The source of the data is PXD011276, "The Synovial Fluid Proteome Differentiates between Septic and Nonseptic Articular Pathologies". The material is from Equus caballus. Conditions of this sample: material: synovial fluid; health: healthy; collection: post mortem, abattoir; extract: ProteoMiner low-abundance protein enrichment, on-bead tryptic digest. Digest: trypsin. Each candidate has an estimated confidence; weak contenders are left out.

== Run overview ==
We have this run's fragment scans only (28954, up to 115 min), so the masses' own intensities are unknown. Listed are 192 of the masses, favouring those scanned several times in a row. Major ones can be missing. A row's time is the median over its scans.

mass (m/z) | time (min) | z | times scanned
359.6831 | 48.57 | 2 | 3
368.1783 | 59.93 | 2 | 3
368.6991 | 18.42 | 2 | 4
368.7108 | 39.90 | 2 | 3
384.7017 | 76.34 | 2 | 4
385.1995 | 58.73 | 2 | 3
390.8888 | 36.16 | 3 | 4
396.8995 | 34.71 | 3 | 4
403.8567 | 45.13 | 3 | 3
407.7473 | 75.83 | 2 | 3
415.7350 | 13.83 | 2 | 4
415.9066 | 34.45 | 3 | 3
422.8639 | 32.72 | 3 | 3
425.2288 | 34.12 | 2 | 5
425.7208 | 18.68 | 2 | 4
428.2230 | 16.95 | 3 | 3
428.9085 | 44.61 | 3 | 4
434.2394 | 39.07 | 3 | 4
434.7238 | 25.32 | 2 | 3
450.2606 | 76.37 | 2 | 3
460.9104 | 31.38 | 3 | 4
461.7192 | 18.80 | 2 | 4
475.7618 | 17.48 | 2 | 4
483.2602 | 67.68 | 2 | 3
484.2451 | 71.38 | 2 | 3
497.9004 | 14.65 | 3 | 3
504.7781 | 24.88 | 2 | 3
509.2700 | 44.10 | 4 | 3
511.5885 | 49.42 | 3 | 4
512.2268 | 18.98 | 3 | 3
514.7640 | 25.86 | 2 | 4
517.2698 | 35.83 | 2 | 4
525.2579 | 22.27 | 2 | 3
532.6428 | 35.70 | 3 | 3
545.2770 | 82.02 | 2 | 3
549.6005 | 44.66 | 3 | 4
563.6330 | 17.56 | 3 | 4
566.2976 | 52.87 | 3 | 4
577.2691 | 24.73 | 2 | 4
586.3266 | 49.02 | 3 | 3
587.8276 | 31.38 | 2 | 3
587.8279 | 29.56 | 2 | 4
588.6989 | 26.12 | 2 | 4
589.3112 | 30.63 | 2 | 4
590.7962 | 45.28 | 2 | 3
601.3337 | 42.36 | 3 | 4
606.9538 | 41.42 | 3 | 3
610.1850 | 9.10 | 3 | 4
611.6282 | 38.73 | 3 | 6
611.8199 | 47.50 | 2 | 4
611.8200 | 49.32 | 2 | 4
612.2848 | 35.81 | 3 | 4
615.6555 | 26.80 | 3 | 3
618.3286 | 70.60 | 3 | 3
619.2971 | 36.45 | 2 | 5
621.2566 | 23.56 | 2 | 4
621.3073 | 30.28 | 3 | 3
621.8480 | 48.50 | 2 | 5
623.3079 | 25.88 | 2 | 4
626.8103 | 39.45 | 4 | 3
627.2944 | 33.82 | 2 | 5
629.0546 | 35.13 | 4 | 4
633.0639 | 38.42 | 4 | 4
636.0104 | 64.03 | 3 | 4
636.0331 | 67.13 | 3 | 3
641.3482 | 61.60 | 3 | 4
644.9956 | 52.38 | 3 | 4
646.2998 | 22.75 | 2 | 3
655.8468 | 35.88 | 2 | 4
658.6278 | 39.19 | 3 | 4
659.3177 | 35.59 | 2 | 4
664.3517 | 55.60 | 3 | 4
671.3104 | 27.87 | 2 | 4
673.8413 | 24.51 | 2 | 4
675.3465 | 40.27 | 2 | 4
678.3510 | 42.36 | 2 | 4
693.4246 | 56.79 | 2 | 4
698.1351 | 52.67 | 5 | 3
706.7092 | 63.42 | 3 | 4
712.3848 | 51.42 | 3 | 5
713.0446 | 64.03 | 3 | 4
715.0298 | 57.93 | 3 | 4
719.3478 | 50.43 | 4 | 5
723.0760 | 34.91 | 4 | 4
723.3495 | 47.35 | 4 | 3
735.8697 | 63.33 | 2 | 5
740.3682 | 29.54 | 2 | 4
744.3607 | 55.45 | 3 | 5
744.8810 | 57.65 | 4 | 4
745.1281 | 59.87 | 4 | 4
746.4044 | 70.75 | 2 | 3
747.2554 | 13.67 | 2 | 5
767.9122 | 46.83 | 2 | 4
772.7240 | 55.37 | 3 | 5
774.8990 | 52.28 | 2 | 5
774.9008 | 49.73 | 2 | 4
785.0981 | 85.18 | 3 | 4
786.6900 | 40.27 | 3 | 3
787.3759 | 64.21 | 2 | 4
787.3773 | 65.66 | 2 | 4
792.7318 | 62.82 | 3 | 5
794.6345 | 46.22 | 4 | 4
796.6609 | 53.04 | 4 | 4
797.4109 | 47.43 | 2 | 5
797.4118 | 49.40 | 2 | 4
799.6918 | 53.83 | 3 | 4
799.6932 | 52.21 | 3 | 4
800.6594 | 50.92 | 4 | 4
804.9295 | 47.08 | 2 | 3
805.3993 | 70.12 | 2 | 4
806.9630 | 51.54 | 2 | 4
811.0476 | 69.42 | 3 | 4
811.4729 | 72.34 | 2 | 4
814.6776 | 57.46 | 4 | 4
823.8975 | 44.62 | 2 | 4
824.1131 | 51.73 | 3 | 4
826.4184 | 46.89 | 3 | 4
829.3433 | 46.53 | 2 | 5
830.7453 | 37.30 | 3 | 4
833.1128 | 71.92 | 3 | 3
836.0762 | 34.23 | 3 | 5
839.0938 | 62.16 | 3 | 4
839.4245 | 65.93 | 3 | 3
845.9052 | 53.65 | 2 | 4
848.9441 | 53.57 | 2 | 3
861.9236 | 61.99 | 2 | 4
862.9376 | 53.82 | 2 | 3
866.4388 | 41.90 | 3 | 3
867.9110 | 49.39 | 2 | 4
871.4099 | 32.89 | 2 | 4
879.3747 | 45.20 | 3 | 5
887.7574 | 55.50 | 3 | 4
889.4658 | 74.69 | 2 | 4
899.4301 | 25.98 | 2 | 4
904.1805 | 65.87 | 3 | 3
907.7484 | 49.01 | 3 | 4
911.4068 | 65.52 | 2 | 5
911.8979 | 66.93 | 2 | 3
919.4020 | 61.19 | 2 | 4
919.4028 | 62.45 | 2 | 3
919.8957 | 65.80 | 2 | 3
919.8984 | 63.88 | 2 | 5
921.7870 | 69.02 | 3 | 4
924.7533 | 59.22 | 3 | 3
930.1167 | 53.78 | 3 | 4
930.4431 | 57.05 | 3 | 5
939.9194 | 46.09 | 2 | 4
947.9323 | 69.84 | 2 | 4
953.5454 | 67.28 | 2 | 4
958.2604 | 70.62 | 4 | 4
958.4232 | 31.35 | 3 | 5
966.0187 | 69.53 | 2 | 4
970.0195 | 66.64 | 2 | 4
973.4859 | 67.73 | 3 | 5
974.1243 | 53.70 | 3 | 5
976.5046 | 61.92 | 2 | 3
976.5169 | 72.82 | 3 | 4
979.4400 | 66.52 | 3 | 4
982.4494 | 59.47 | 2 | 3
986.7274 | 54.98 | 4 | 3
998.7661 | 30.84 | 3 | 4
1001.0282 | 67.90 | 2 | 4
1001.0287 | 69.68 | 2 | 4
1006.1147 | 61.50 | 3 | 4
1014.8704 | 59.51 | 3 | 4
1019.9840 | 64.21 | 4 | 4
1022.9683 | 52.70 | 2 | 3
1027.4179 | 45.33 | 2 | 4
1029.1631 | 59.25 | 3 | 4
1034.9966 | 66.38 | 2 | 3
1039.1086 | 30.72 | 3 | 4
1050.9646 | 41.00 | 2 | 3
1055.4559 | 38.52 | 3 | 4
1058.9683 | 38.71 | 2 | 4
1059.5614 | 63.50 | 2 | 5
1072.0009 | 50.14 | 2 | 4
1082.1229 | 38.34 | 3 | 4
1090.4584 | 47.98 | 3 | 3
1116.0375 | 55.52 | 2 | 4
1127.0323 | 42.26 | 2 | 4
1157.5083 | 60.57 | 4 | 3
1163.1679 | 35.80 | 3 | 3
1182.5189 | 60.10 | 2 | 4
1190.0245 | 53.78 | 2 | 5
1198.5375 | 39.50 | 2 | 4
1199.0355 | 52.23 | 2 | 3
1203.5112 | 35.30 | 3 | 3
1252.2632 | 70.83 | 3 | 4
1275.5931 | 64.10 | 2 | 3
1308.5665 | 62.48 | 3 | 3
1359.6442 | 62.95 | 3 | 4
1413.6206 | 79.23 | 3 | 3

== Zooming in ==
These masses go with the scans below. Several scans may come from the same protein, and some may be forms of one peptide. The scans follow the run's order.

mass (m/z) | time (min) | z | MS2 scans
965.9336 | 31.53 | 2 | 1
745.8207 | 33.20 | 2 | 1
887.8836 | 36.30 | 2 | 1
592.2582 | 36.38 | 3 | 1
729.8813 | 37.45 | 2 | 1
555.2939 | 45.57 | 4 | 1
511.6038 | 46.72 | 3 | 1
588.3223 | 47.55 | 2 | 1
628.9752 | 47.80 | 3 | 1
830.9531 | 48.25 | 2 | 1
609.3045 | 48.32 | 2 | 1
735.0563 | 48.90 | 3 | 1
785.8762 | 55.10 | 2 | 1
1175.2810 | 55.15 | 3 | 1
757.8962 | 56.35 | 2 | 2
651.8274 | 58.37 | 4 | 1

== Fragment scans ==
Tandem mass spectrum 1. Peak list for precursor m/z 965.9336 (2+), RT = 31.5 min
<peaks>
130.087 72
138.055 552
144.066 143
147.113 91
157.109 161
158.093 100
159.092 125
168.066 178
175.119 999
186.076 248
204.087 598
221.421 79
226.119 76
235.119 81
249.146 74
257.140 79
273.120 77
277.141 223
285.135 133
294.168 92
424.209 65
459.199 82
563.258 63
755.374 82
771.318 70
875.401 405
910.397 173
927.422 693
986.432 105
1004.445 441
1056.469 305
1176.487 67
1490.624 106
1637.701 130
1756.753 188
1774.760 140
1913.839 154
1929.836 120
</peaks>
Peaks accounted for:
  175.119 y1
  927.422 b7
  1004.445 y8
  875.401 y7
  1056.469 b8
  277.141 b2-NH3
  1756.753 b14
  910.397 b7-NH3
  157.109 y1-H2O
  1774.760 y14
  285.135 int(HF)
  1637.701 y13
  159.092 Imm-W
  1490.624 y12
  986.432 y8-H2O
  158.093 y1-NH3
  294.168 b2
  755.374 b5
  459.199 y3-NH3
  257.140 int(HF-CO)
  273.120 y2-NH3
  226.119 int(PQ)
  1176.487 y10
  424.209 b3-NH3
  563.258 y4
Interpretation: RHFWQGDEPQSSWDR
Reliability: high, 99%
Not ruled out: none

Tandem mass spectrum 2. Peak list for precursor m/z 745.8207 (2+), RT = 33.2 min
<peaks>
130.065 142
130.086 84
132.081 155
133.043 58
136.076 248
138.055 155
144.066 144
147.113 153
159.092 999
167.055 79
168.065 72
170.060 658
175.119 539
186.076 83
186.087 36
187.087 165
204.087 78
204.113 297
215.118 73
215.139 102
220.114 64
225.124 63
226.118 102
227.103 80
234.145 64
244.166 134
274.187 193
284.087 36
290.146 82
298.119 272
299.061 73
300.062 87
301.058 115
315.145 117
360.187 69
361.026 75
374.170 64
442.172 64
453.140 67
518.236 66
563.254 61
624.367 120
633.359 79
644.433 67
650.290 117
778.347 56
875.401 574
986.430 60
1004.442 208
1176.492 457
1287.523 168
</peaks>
Compared with scan 1, this peptide measures about 440.23 Da lighter. Shared peaks include scan 1's y1, y4, y7, y8 and y10. Moved by the same mass: that scan's b5 to 315.145 (b2 here).
Peaks accounted for:
  159.092 Imm-W
  875.401 y7
  175.119 y1
  1176.492 y10
  298.119 b2-NH3
  1004.442 y8
  1287.523 y11-NH3
  315.145 b2
  650.290 y5
  226.118 int(PQ)
  290.146 y2
  227.103 int(EP)
  563.254 y4
  986.430 y8-H2O
  778.347 y6
  186.087 int(QG)
Interpretation: WQGDEPQSSWDR
Reliability: high, 99%
Not ruled out: none

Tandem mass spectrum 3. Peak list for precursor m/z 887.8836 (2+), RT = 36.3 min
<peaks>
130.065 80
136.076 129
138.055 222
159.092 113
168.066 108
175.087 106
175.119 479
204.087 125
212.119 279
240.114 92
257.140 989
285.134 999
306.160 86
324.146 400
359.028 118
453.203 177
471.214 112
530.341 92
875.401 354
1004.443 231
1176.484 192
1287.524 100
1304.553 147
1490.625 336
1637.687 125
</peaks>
Relative to scan 1, this peptide measures about 156.10 Da lighter. Shared peaks include that scan's y1, y7, y8, y10, y12 and y13.
Peaks accounted for:
  285.134 b2
  257.140 a2
  175.119 y1
  875.401 y7
  1490.625 y12
  1004.443 y8
  1176.484 y10
  453.203 b3-H2O
  1304.553 y11
  1637.687 y13
  159.092 Imm-W
  471.214 b3
  1287.524 y11-NH3
Interpretation: HFWQGDEPQSSWDR
Reliability: high, 99%
Not ruled out: none

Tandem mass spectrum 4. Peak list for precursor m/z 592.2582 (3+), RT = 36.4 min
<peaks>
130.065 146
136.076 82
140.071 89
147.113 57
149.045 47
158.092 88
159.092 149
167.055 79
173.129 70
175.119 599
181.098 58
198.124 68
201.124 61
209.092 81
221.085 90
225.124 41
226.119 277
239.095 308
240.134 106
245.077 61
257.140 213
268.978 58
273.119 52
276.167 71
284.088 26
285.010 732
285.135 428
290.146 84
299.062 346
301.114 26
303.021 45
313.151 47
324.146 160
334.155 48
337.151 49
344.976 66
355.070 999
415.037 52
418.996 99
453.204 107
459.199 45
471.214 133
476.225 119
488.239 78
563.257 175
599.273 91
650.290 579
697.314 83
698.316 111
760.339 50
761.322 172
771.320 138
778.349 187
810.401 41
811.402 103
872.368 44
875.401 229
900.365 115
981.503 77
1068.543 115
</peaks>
Same neutral mass as scan 3, in a different charge state and at about the same time. Recurring here: that scan's b2, b3, y1 and y7.
Peaks accounted for:
  175.119 y1
  650.290 y5
  285.135 b2
  226.119 int(PQ)
  875.401 y7
  257.140 a2
  778.349 y6
  563.257 y4
  761.322 y6-NH3
  159.092 Imm-W
  771.320 b6
  471.214 b3
  476.225 y3
  900.365 b7
  453.204 b3-H2O
  599.273 b4
  158.092 y1-NH3
  290.146 y2
  198.124 int(PQ-CO)
  245.077 int(DE)
  273.119 y2-NH3
  760.339 y6-H2O
  334.155 int(FW)
  313.151 int(PQS)
  459.199 y3-NH3
  872.368 a7
  301.114 int(QGD)
Interpretation: HFWQGDEPQSSWDR
Reliability: high, 99%
Not ruled out: none

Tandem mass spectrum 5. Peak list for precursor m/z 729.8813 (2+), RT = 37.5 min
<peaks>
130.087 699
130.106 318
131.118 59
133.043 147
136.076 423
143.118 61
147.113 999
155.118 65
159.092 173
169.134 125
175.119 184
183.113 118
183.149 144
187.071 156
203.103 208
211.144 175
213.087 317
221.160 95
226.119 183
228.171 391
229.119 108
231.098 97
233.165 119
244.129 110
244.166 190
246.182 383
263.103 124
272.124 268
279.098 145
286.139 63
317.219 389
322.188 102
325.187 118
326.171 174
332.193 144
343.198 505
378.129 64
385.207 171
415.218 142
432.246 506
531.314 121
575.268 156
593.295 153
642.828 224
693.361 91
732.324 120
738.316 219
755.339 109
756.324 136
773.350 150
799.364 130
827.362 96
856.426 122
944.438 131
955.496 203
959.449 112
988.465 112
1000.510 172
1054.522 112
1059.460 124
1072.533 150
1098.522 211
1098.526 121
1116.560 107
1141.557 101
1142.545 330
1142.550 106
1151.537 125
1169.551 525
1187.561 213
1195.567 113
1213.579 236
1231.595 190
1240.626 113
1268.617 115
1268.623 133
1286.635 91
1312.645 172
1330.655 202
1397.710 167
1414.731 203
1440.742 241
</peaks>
Peaks accounted for: no assignments
Interpretation: unassigned

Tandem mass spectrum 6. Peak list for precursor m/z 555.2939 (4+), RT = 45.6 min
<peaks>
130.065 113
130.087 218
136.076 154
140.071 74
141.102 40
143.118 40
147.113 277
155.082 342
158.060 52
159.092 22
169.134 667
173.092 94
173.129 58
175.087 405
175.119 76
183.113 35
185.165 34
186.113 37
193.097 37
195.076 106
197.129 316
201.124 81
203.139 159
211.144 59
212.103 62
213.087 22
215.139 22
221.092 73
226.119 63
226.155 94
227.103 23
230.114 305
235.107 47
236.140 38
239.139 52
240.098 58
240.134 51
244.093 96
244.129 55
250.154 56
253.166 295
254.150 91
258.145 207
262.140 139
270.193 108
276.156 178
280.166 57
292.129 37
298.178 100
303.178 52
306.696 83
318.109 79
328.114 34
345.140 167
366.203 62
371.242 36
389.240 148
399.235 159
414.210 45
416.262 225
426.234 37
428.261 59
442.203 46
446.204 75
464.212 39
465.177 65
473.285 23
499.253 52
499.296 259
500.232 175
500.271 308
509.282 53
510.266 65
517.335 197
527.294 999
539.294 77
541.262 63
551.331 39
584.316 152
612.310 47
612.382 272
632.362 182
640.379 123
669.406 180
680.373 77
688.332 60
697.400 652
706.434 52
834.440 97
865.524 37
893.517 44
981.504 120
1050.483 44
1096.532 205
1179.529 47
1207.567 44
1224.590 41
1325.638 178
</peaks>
Peaks accounted for:
  527.294 b4
  697.400 b6
  253.166 b2-NH3
  147.113 y1
  612.382 a5
  499.296 a4
  130.087 y1-NH3
  258.145 y2-H2O
  1096.532 y8
  517.335 y4
  632.362 y5
  669.406 a6
  276.156 y2
  1325.638 y10
  345.140 int(TQD)
  399.235 b3
  389.240 y3
  640.379 b5
  981.504 y7
  270.193 b2
  298.178 int(PVT)
  834.440 y6
  254.150 int(GPV)
  680.373 b6-NH3
  446.204 int(W[Oxidation]DK)
  510.266 b4-NH3
  465.177 int(DFW[Oxidation])
  541.262 int(PVTQD)
  688.332 int(PVTQDF)
  280.166 int(PVT-H2O)
  509.282 b4-H2O
  414.210 int(REQ)
  1207.567 y9-NH3
  893.517 b8
  1224.590 y9
  865.524 a8
  426.234 int(PVTQ)
  371.242 a3
  159.092 Imm-W
Interpretation: LREQLGPVTQDFW[Oxidation]DKLEK
Reliability: fairly high, 90%
Not ruled out: none

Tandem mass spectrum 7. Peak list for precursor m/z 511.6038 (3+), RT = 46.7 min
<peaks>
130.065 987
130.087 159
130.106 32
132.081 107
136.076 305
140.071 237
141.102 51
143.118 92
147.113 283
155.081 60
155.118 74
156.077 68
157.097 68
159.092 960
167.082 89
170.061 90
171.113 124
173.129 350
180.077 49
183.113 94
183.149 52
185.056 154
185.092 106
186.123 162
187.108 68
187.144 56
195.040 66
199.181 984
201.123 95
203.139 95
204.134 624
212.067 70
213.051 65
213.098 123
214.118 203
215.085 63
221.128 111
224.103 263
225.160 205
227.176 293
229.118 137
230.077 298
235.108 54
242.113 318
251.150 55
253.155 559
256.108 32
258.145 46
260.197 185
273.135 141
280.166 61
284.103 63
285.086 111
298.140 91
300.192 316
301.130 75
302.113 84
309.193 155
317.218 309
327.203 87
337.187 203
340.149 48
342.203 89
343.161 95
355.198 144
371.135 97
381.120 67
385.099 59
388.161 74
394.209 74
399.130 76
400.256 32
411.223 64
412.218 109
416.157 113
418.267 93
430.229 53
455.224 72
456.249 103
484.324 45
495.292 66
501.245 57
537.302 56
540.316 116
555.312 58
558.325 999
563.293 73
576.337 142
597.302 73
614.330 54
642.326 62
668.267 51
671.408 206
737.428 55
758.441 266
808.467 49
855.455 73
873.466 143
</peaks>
Peaks accounted for:
  558.325 y6-H2O
  199.181 a2
  159.092 Imm-W
  204.134 y2
  300.192 y3-NH3
  317.218 y3
  227.176 b2
  147.113 y1
  758.441 y8-H2O
  671.408 y7-H2O
  186.123 y2-H2O
  130.087 y1-NH3
  873.466 y9-H2O
  576.337 y6
  416.157 int(DNW)
  456.249 b4
  201.123 y4-NH3²⁺
  343.161 int(LDN)
  418.267 y4
  342.203 b3
  187.108 y2-NH3
  642.326 b5
  614.330 a5
  258.145 int(SLG)
  400.256 y4-H2O
Interpretation: LLDNWDSLGTTLGK
Reliability: high, 99%
Not ruled out: none

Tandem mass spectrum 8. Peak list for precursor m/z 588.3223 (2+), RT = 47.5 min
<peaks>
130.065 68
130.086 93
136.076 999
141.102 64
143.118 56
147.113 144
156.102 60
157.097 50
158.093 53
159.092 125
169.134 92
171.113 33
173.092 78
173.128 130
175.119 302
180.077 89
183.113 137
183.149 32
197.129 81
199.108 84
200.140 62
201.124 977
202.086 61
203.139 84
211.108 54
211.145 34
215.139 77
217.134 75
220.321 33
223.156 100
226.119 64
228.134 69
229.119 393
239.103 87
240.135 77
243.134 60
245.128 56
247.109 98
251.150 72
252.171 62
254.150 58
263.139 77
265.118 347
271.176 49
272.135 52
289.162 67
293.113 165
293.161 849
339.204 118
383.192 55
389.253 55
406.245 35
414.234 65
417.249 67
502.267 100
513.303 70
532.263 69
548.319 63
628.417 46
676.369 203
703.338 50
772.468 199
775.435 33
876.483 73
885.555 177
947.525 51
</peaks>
Peaks accounted for:
  136.076 Imm-Y
  201.124 a2
  229.119 b2
  676.369 y6
  147.113 y1
  130.086 y1-NH3
  876.483 y8
  513.303 y5
  414.234 y4
  383.192 b4-H2O
  211.108 b2-H2O
  947.525 y9
  775.435 y7
Interpretation: DLATVYVD[Dehydrated]AVK
Reliability: fairly high, 85%
Not ruled out: none

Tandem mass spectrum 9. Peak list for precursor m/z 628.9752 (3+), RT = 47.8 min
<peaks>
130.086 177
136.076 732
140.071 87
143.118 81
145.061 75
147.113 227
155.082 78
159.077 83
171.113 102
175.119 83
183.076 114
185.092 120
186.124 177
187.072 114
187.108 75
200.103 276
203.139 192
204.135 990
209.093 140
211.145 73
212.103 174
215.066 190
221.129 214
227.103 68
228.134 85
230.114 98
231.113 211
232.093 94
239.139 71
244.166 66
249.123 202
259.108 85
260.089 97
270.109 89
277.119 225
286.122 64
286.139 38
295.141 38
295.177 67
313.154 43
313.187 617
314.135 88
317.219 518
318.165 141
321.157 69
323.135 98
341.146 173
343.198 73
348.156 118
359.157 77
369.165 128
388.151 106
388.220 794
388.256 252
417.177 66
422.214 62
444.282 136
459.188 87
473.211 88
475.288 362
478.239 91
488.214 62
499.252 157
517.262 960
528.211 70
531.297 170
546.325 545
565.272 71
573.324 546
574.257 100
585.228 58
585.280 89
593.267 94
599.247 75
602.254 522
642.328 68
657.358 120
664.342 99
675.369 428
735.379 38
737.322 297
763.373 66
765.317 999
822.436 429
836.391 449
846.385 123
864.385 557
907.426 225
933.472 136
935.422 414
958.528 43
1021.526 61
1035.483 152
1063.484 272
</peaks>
Peaks accounted for:
  765.317 b6
  204.135 y2
  136.076 Imm-Y
  864.385 b7
  546.325 y6
  602.254 b5
  317.219 y3
  836.391 a7
  822.436 y8
  675.369 y7
  935.422 b8
  475.288 y5
  737.322 a6
  200.103 int(AQ)
  1063.484 b9
  388.256 y4
  147.113 y1
  277.119 int(FE)
  907.426 a8
  249.123 int(FE-CO)
  186.124 y2-H2O
  130.086 y1-NH3
  212.103 int(ASA-H2O)
  1035.483 a9
  933.472 y9-NH3
  657.358 y7-H2O
  348.156 int(FEA)
  171.113 int(VA)
  574.257 a5
  230.114 int(ASA)
  260.089 b2
  232.093 a2
  473.211 b4
  259.108 int(FE-H2O)
  159.077 int(AS)
  143.118 int(VA-CO)
  359.157 int(EASA)
  187.108 y2-NH3
  145.061 a1
  343.198 int(ASAL)
  1021.526 y10
  585.228 b5-NH3
Interpretation: [Carbamidomethyl]-DSGREYVAQFEASALGK
Reliability: medium, 70%
Not ruled out: none

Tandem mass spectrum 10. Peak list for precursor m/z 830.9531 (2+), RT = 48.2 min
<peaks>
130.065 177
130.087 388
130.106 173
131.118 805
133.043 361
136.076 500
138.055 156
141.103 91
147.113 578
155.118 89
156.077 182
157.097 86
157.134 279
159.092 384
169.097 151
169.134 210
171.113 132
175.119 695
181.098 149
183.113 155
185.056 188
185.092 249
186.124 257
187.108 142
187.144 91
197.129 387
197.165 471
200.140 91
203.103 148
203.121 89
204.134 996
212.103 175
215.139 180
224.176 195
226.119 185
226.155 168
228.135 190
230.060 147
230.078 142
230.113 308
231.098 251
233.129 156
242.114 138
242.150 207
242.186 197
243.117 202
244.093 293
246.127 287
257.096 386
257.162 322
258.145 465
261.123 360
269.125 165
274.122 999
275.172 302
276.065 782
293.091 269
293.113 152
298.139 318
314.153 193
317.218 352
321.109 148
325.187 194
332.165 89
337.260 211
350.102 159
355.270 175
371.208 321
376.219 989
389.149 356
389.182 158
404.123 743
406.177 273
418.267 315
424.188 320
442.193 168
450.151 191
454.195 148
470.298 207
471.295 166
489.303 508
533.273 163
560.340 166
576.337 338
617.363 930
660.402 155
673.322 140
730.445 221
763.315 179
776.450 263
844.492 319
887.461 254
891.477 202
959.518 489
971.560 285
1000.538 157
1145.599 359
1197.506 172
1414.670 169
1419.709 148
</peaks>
Relative to scan 7, the neutral mass is about 128.10 Da heavier. The peaks in common include that scan's y1, y2, y3, y4 and y6. Moved by the same mass: that scan's b2 to 355.270 (b3 here), b3 to 470.298 (b4 here).
Peaks accounted for:
  204.134 y2
  147.113 y1
  130.087 y1-NH3
  159.092 Imm-W
  317.218 y3
  576.337 y6
  418.267 y4
  776.450 y8
  186.124 y2-H2O
  337.260 b3-H2O
  470.298 b4
  891.477 y9
  242.186 b2
  224.176 b2-H2O
  355.270 b3
  1419.709 y13
  187.108 y2-NH3
Interpretation: KLLDNWDSLGTTLGK
Reliability: high, 99%
Not ruled out: none

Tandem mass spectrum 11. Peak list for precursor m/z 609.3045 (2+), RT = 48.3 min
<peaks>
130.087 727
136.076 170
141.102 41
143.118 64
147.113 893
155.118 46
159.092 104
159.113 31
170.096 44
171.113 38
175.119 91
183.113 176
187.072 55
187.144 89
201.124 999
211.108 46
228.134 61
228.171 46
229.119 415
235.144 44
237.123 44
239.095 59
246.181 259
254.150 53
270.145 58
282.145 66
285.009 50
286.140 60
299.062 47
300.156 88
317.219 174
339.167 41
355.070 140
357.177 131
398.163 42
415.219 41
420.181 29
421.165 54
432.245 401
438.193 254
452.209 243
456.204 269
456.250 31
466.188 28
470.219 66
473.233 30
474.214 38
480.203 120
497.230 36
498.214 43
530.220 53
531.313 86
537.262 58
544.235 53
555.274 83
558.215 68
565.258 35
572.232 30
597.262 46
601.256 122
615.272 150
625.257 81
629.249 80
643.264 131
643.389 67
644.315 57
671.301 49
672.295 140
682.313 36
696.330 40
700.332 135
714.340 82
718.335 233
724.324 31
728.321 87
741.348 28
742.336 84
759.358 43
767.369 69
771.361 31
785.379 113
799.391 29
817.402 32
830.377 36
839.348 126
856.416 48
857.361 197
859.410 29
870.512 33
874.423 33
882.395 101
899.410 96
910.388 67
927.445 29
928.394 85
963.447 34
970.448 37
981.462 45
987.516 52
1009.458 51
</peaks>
Against scan 8, this peptide measures about 41.96 Da heavier. Recurring here: scan 8's b2 and y1. Shifted by that mass: that scan's y4 to 456.204, y5 to 555.274, y6 to 718.335, y7 to 817.402.
Peaks accounted for:
  201.124 a2
  147.113 y1
  130.087 y1-NH3
  229.119 b2
  456.204 y4
  246.181 y2
  438.193 y4-H2O
  718.335 y6
  317.219 y3
  136.076 Imm-Y
  300.156 b3
  555.274 y5
  282.145 b3-H2O
  143.118 int(AV-CO)
  537.262 y5-H2O
  228.171 y2-H2O
  211.108 b2-H2O
  171.113 int(AV)
  817.402 y7
  799.391 y7-H2O
Interpretation: DLATVYVDAVK with an aluminium ion in place of three protons (+23.958 Da) (unlocalised)
Reliability: fairly high, 90%
Not ruled out: none

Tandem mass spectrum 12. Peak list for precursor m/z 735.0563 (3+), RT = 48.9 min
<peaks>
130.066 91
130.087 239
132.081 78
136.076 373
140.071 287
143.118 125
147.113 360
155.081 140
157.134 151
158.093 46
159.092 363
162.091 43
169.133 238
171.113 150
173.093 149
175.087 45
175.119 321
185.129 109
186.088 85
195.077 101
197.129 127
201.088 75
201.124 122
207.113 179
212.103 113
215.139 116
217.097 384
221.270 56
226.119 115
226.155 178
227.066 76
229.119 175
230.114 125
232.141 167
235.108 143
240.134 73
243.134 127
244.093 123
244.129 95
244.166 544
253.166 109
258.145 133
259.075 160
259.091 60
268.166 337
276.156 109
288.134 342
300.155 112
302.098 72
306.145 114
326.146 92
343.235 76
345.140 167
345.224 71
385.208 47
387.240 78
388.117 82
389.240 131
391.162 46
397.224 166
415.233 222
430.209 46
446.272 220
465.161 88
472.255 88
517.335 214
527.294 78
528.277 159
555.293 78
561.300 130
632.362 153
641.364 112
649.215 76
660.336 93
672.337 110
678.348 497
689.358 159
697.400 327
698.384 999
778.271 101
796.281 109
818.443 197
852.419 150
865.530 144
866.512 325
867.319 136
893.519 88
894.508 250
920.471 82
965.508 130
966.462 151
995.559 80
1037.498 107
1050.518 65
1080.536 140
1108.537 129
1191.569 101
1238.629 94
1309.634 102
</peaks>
Relative to scan 6, the neutral mass is about 15.00 Da lighter. Shared peaks include scan 6's y1, y2, y3, y4 and y5.
Peaks accounted for:
  698.384 b6
  159.092 Imm-W
  147.113 y1
  268.166 int(LGP)
  866.512 a8
  894.508 b8
  130.087 y1-NH3
  517.335 y4
  818.443 y6
  345.140 int(TQD)
  528.277 b4
  632.362 y5
  1080.536 y8
  258.145 y2-H2O
  389.240 y3
  965.508 y7
  641.364 b5
  300.155 int(Q[Deamidated]LG)
  253.166 b2-NH3
  276.156 y2
  1309.634 y10
  1191.569 y9-NH3
  1238.629 b11
  130.066 y2-NH3²⁺
  995.559 b9
  391.162 int(QDF)
  430.209 int(WDK)
Interpretation: LREQ[Deamidated]LGPVTQDFWDKLEK
Reliability: fairly high, 85%
Not ruled out: none

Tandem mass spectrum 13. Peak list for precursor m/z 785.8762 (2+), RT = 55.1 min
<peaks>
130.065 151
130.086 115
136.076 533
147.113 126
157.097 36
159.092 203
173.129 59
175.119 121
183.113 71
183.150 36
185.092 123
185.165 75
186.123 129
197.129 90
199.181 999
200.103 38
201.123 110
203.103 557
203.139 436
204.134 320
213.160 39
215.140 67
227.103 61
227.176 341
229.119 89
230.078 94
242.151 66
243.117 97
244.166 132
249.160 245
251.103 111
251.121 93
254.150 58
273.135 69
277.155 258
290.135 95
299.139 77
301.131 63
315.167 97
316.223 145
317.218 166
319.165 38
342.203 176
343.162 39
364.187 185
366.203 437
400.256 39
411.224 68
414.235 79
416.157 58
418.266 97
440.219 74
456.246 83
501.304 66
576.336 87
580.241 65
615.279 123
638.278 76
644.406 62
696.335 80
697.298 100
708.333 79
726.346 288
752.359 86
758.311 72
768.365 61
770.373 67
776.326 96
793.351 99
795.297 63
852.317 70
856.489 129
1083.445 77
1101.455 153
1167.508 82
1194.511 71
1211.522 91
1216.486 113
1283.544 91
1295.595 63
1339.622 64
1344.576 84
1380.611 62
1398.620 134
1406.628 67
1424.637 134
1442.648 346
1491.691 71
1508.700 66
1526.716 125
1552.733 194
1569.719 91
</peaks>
Compared with scan 7, this peptide measures about 37.95 Da heavier. Recurring here: that scan's b2, b3, b4, y1, y2, y3, y4 and y6.
Peaks accounted for:
  199.181 a2
  227.176 b2
  204.134 y2
  159.092 Imm-W
  342.203 b3
  317.218 y3
  1424.637 b13
  186.123 y2-H2O
  147.113 y1
  615.279 y11²⁺
  130.086 y1-NH3
  418.266 y4
  576.336 y6
  1344.576 y12
  456.246 b4
  1406.628 b13-H2O
  501.304 y5-H2O
  795.297 b6
  416.157 int(DNW)
  343.162 int(LDN)
  400.256 y4-H2O
Interpretation: LLDNWDSLGTTLGK with a calcium ion in place of two protons (+37.947 Da) (unlocalised)
Reliability: fairly high, 90%
Not ruled out: none

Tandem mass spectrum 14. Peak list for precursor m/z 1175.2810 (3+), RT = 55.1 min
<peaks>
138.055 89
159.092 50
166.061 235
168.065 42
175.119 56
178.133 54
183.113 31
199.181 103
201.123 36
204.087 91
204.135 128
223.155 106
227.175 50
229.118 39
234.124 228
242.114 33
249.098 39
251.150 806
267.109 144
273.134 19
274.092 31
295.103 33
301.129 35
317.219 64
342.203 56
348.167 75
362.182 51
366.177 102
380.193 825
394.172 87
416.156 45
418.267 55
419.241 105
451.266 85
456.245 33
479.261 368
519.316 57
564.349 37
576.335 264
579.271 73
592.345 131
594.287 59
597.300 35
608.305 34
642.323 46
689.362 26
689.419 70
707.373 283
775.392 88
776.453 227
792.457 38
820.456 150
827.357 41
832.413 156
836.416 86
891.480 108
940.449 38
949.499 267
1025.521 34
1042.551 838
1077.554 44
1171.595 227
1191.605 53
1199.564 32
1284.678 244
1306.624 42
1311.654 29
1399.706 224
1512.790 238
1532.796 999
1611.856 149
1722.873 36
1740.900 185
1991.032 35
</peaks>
Relative to scan 10, the neutral mass is about 1862.93 Da heavier. Recurring here: that scan's y2, y3, y4, y6, y8 and y9.
Peaks accounted for:
  1532.796 y14
  576.335 y6
  776.453 y8
  204.135 y2
  891.480 y9
  689.419 y7
  317.219 y3
  519.316 y5
  342.203 int(LN[Deamidated]L)
  418.267 y4
  1191.605 y11
  159.092 Imm-W
  416.156 int(DNW)
  1077.554 y10
  1306.624 y12
  201.123 y4-NH3²⁺
  456.245 int(LLDN)
Interpretation: EYVAQFEASALGKQLN[Deamidated]LKLLDNWDSLGTTLGK
Reliability: low, 55%
Not ruled out: EYVAQ[Deamidated]FEASALGKQLNLKLLDNWDSLGTTLGK, very low, 15%; EYVAQFEASALGKQ[Deamidated]LNLKLLDNWDSLGTTLGK, very low, 15%; EYVAQFEASALGKQLNLKLLDNWDSLGTTLGK picked at isotope +1, very low, 5%
Deamidation and a 13C precursor both add about 1 Da.

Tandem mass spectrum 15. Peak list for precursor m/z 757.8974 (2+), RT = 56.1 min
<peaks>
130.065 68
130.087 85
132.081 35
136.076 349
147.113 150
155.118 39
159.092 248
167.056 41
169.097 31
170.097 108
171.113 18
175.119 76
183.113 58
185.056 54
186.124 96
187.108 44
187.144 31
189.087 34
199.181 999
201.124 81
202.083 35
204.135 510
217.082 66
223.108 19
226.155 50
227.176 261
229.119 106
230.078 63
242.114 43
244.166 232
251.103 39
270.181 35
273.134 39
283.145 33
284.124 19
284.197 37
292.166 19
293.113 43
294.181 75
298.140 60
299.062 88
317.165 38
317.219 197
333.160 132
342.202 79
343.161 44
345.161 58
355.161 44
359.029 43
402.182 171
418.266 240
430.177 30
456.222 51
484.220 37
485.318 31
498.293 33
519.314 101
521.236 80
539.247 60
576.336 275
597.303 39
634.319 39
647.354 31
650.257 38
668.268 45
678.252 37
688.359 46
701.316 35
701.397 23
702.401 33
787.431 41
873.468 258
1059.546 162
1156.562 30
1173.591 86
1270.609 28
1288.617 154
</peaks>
Relative to scan 7, this peptide measures about 18.01 Da lighter. Shared peaks include that scan's b2, b3, y1, y2, y3, y4 and y6.
Peaks accounted for:
  199.181 a2
  204.135 y2
  576.336 y6
  227.176 b2
  873.468 y9
  159.092 Imm-W
  418.266 y4
  317.219 y3
  1059.546 y10
  1288.617 y12
  147.113 y1
  229.119 int(LD)
  519.314 y5
  186.124 y2-H2O
  1173.591 y11
  130.087 y1-NH3
  201.124 int(SL)
  342.202 b3
  230.078 int(DN)
  298.140 int(D[Dehydrated]SL)
  183.113 int(SL-H2O)
  185.056 int(D[Dehydrated]S)
  355.161 int(D[Dehydrated]SLG)
  187.108 y2-NH3
  343.161 int(LDN)
  484.220 int(WD[Dehydrated]SL)
  202.083 int(DN-CO)
  1156.562 y11-NH3
  1270.609 y12-H2O
  171.113 int(LG)
Interpretation: LLDNWD[Dehydrated]SLGTTLGK
Reliability: low, 60%
Not ruled out: LLDNWDS[Dehydrated]LGTTLGK, very low, 25%
Positional isomers that this scan does not fully resolve.

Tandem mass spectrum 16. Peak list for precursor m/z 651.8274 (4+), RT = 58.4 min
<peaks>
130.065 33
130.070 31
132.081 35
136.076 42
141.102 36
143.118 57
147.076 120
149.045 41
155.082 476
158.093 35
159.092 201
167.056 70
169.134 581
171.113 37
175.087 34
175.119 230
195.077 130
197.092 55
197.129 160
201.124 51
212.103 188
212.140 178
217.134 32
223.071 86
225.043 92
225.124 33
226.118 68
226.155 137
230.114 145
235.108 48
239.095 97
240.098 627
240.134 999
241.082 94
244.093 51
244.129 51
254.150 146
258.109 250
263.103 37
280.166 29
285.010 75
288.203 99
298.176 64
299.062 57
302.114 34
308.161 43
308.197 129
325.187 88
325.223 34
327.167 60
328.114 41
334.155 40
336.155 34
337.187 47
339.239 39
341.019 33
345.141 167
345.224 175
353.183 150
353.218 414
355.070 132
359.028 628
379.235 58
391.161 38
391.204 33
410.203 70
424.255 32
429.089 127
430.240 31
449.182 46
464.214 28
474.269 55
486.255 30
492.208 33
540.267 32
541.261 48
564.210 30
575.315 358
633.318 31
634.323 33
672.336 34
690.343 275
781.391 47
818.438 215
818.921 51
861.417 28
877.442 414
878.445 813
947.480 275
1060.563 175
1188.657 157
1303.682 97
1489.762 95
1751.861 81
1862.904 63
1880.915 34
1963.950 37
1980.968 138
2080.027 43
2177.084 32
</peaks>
Peaks accounted for:
  240.098 b2-H2O
  575.315 y5
  690.343 y6
  947.480 y8
  258.109 b2
  175.119 y1
  818.438 y7
  159.092 Imm-W
  1060.563 y9
  345.224 y3
  345.141 int(TQD)
  1188.657 y10
  353.183 b3-H2O
  254.150 int(GPV)
  230.114 a2
  1980.968 y16
  288.203 y2
  1303.682 y11
  1489.762 y12
  241.082 b2-NH3
  1751.861 y14
  410.203 b4-H2O
  298.176 int(PVT)
  1862.904 y15-NH3
  474.269 y4
  818.921 y13²⁺
  541.261 int(PVTQD)
  449.182 int(DFW)
  2080.027 y17
  391.161 int(QDF)
  1963.950 y16-NH3
  158.093 y1-NH3
  672.336 y6-H2O
  492.208 int(TQDF)
  2177.084 y18
  486.255 int(DKLE)
  564.210 int(DFWD)
  280.166 int(PVT-H2O)
Interpretation: EQLGPVTQDFWDKLEKDTEGLR
Reliability: high, 99%
Not ruled out: none

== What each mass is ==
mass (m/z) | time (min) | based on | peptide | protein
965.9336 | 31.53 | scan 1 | RHFWQGDEPQSSWDR | APOA1
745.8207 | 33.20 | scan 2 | WQGDEPQSSWDR | APOA1
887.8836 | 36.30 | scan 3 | HFWQGDEPQSSWDR | APOA1
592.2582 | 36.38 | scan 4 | HFWQGDEPQSSWDR | APOA1
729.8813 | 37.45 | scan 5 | no label | -
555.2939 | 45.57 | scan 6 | LREQLGPVTQDFW[Oxidation]DKLEK | APOA1
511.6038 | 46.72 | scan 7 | LLDNWDSLGTTLGK | APOA1
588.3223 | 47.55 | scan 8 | DLATVYVD[Dehydrated]AVK | APOA1
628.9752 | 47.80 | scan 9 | [Carbamidomethyl]-DSGREYVAQFEASALGK (uncertain) | APOA1, if the peptide is right
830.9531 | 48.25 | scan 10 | KLLDNWDSLGTTLGK | APOA1
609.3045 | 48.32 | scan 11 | DLATVYVDAVK with an aluminium ion in place of three protons (+23.958 Da); the site is not settled | APOA1
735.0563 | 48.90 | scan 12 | LREQ[Deamidated]LGPVTQDFWDKLEK | APOA1
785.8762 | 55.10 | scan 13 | LLDNWDSLGTTLGK, carrying a calcium ion in place of two protons (+37.947 Da) at an undetermined site | APOA1
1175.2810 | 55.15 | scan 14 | EYVAQFEASALGKQLN[Deamidated]LKLLDNWDSLGTTLGK (uncertain) | APOA1
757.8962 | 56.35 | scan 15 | LLDNWD[Dehydrated]SLGTTLGK (site uncertain) | APOA1
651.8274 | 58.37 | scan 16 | EQLGPVTQDFWDKLEKDTEGLR | APOA1

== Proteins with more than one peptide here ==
- Scans 1, 2, 3, 4, 6, 7, 8, 10, 11, 12, 13, 14, 15 and 16: 9 peptides of Apolipoprotein A-I (APOA1, A0A9L0RR06). These scans cover residues 19-33, 36-46 and 51-106 of its 251 residues. Scan 9 may belong here too.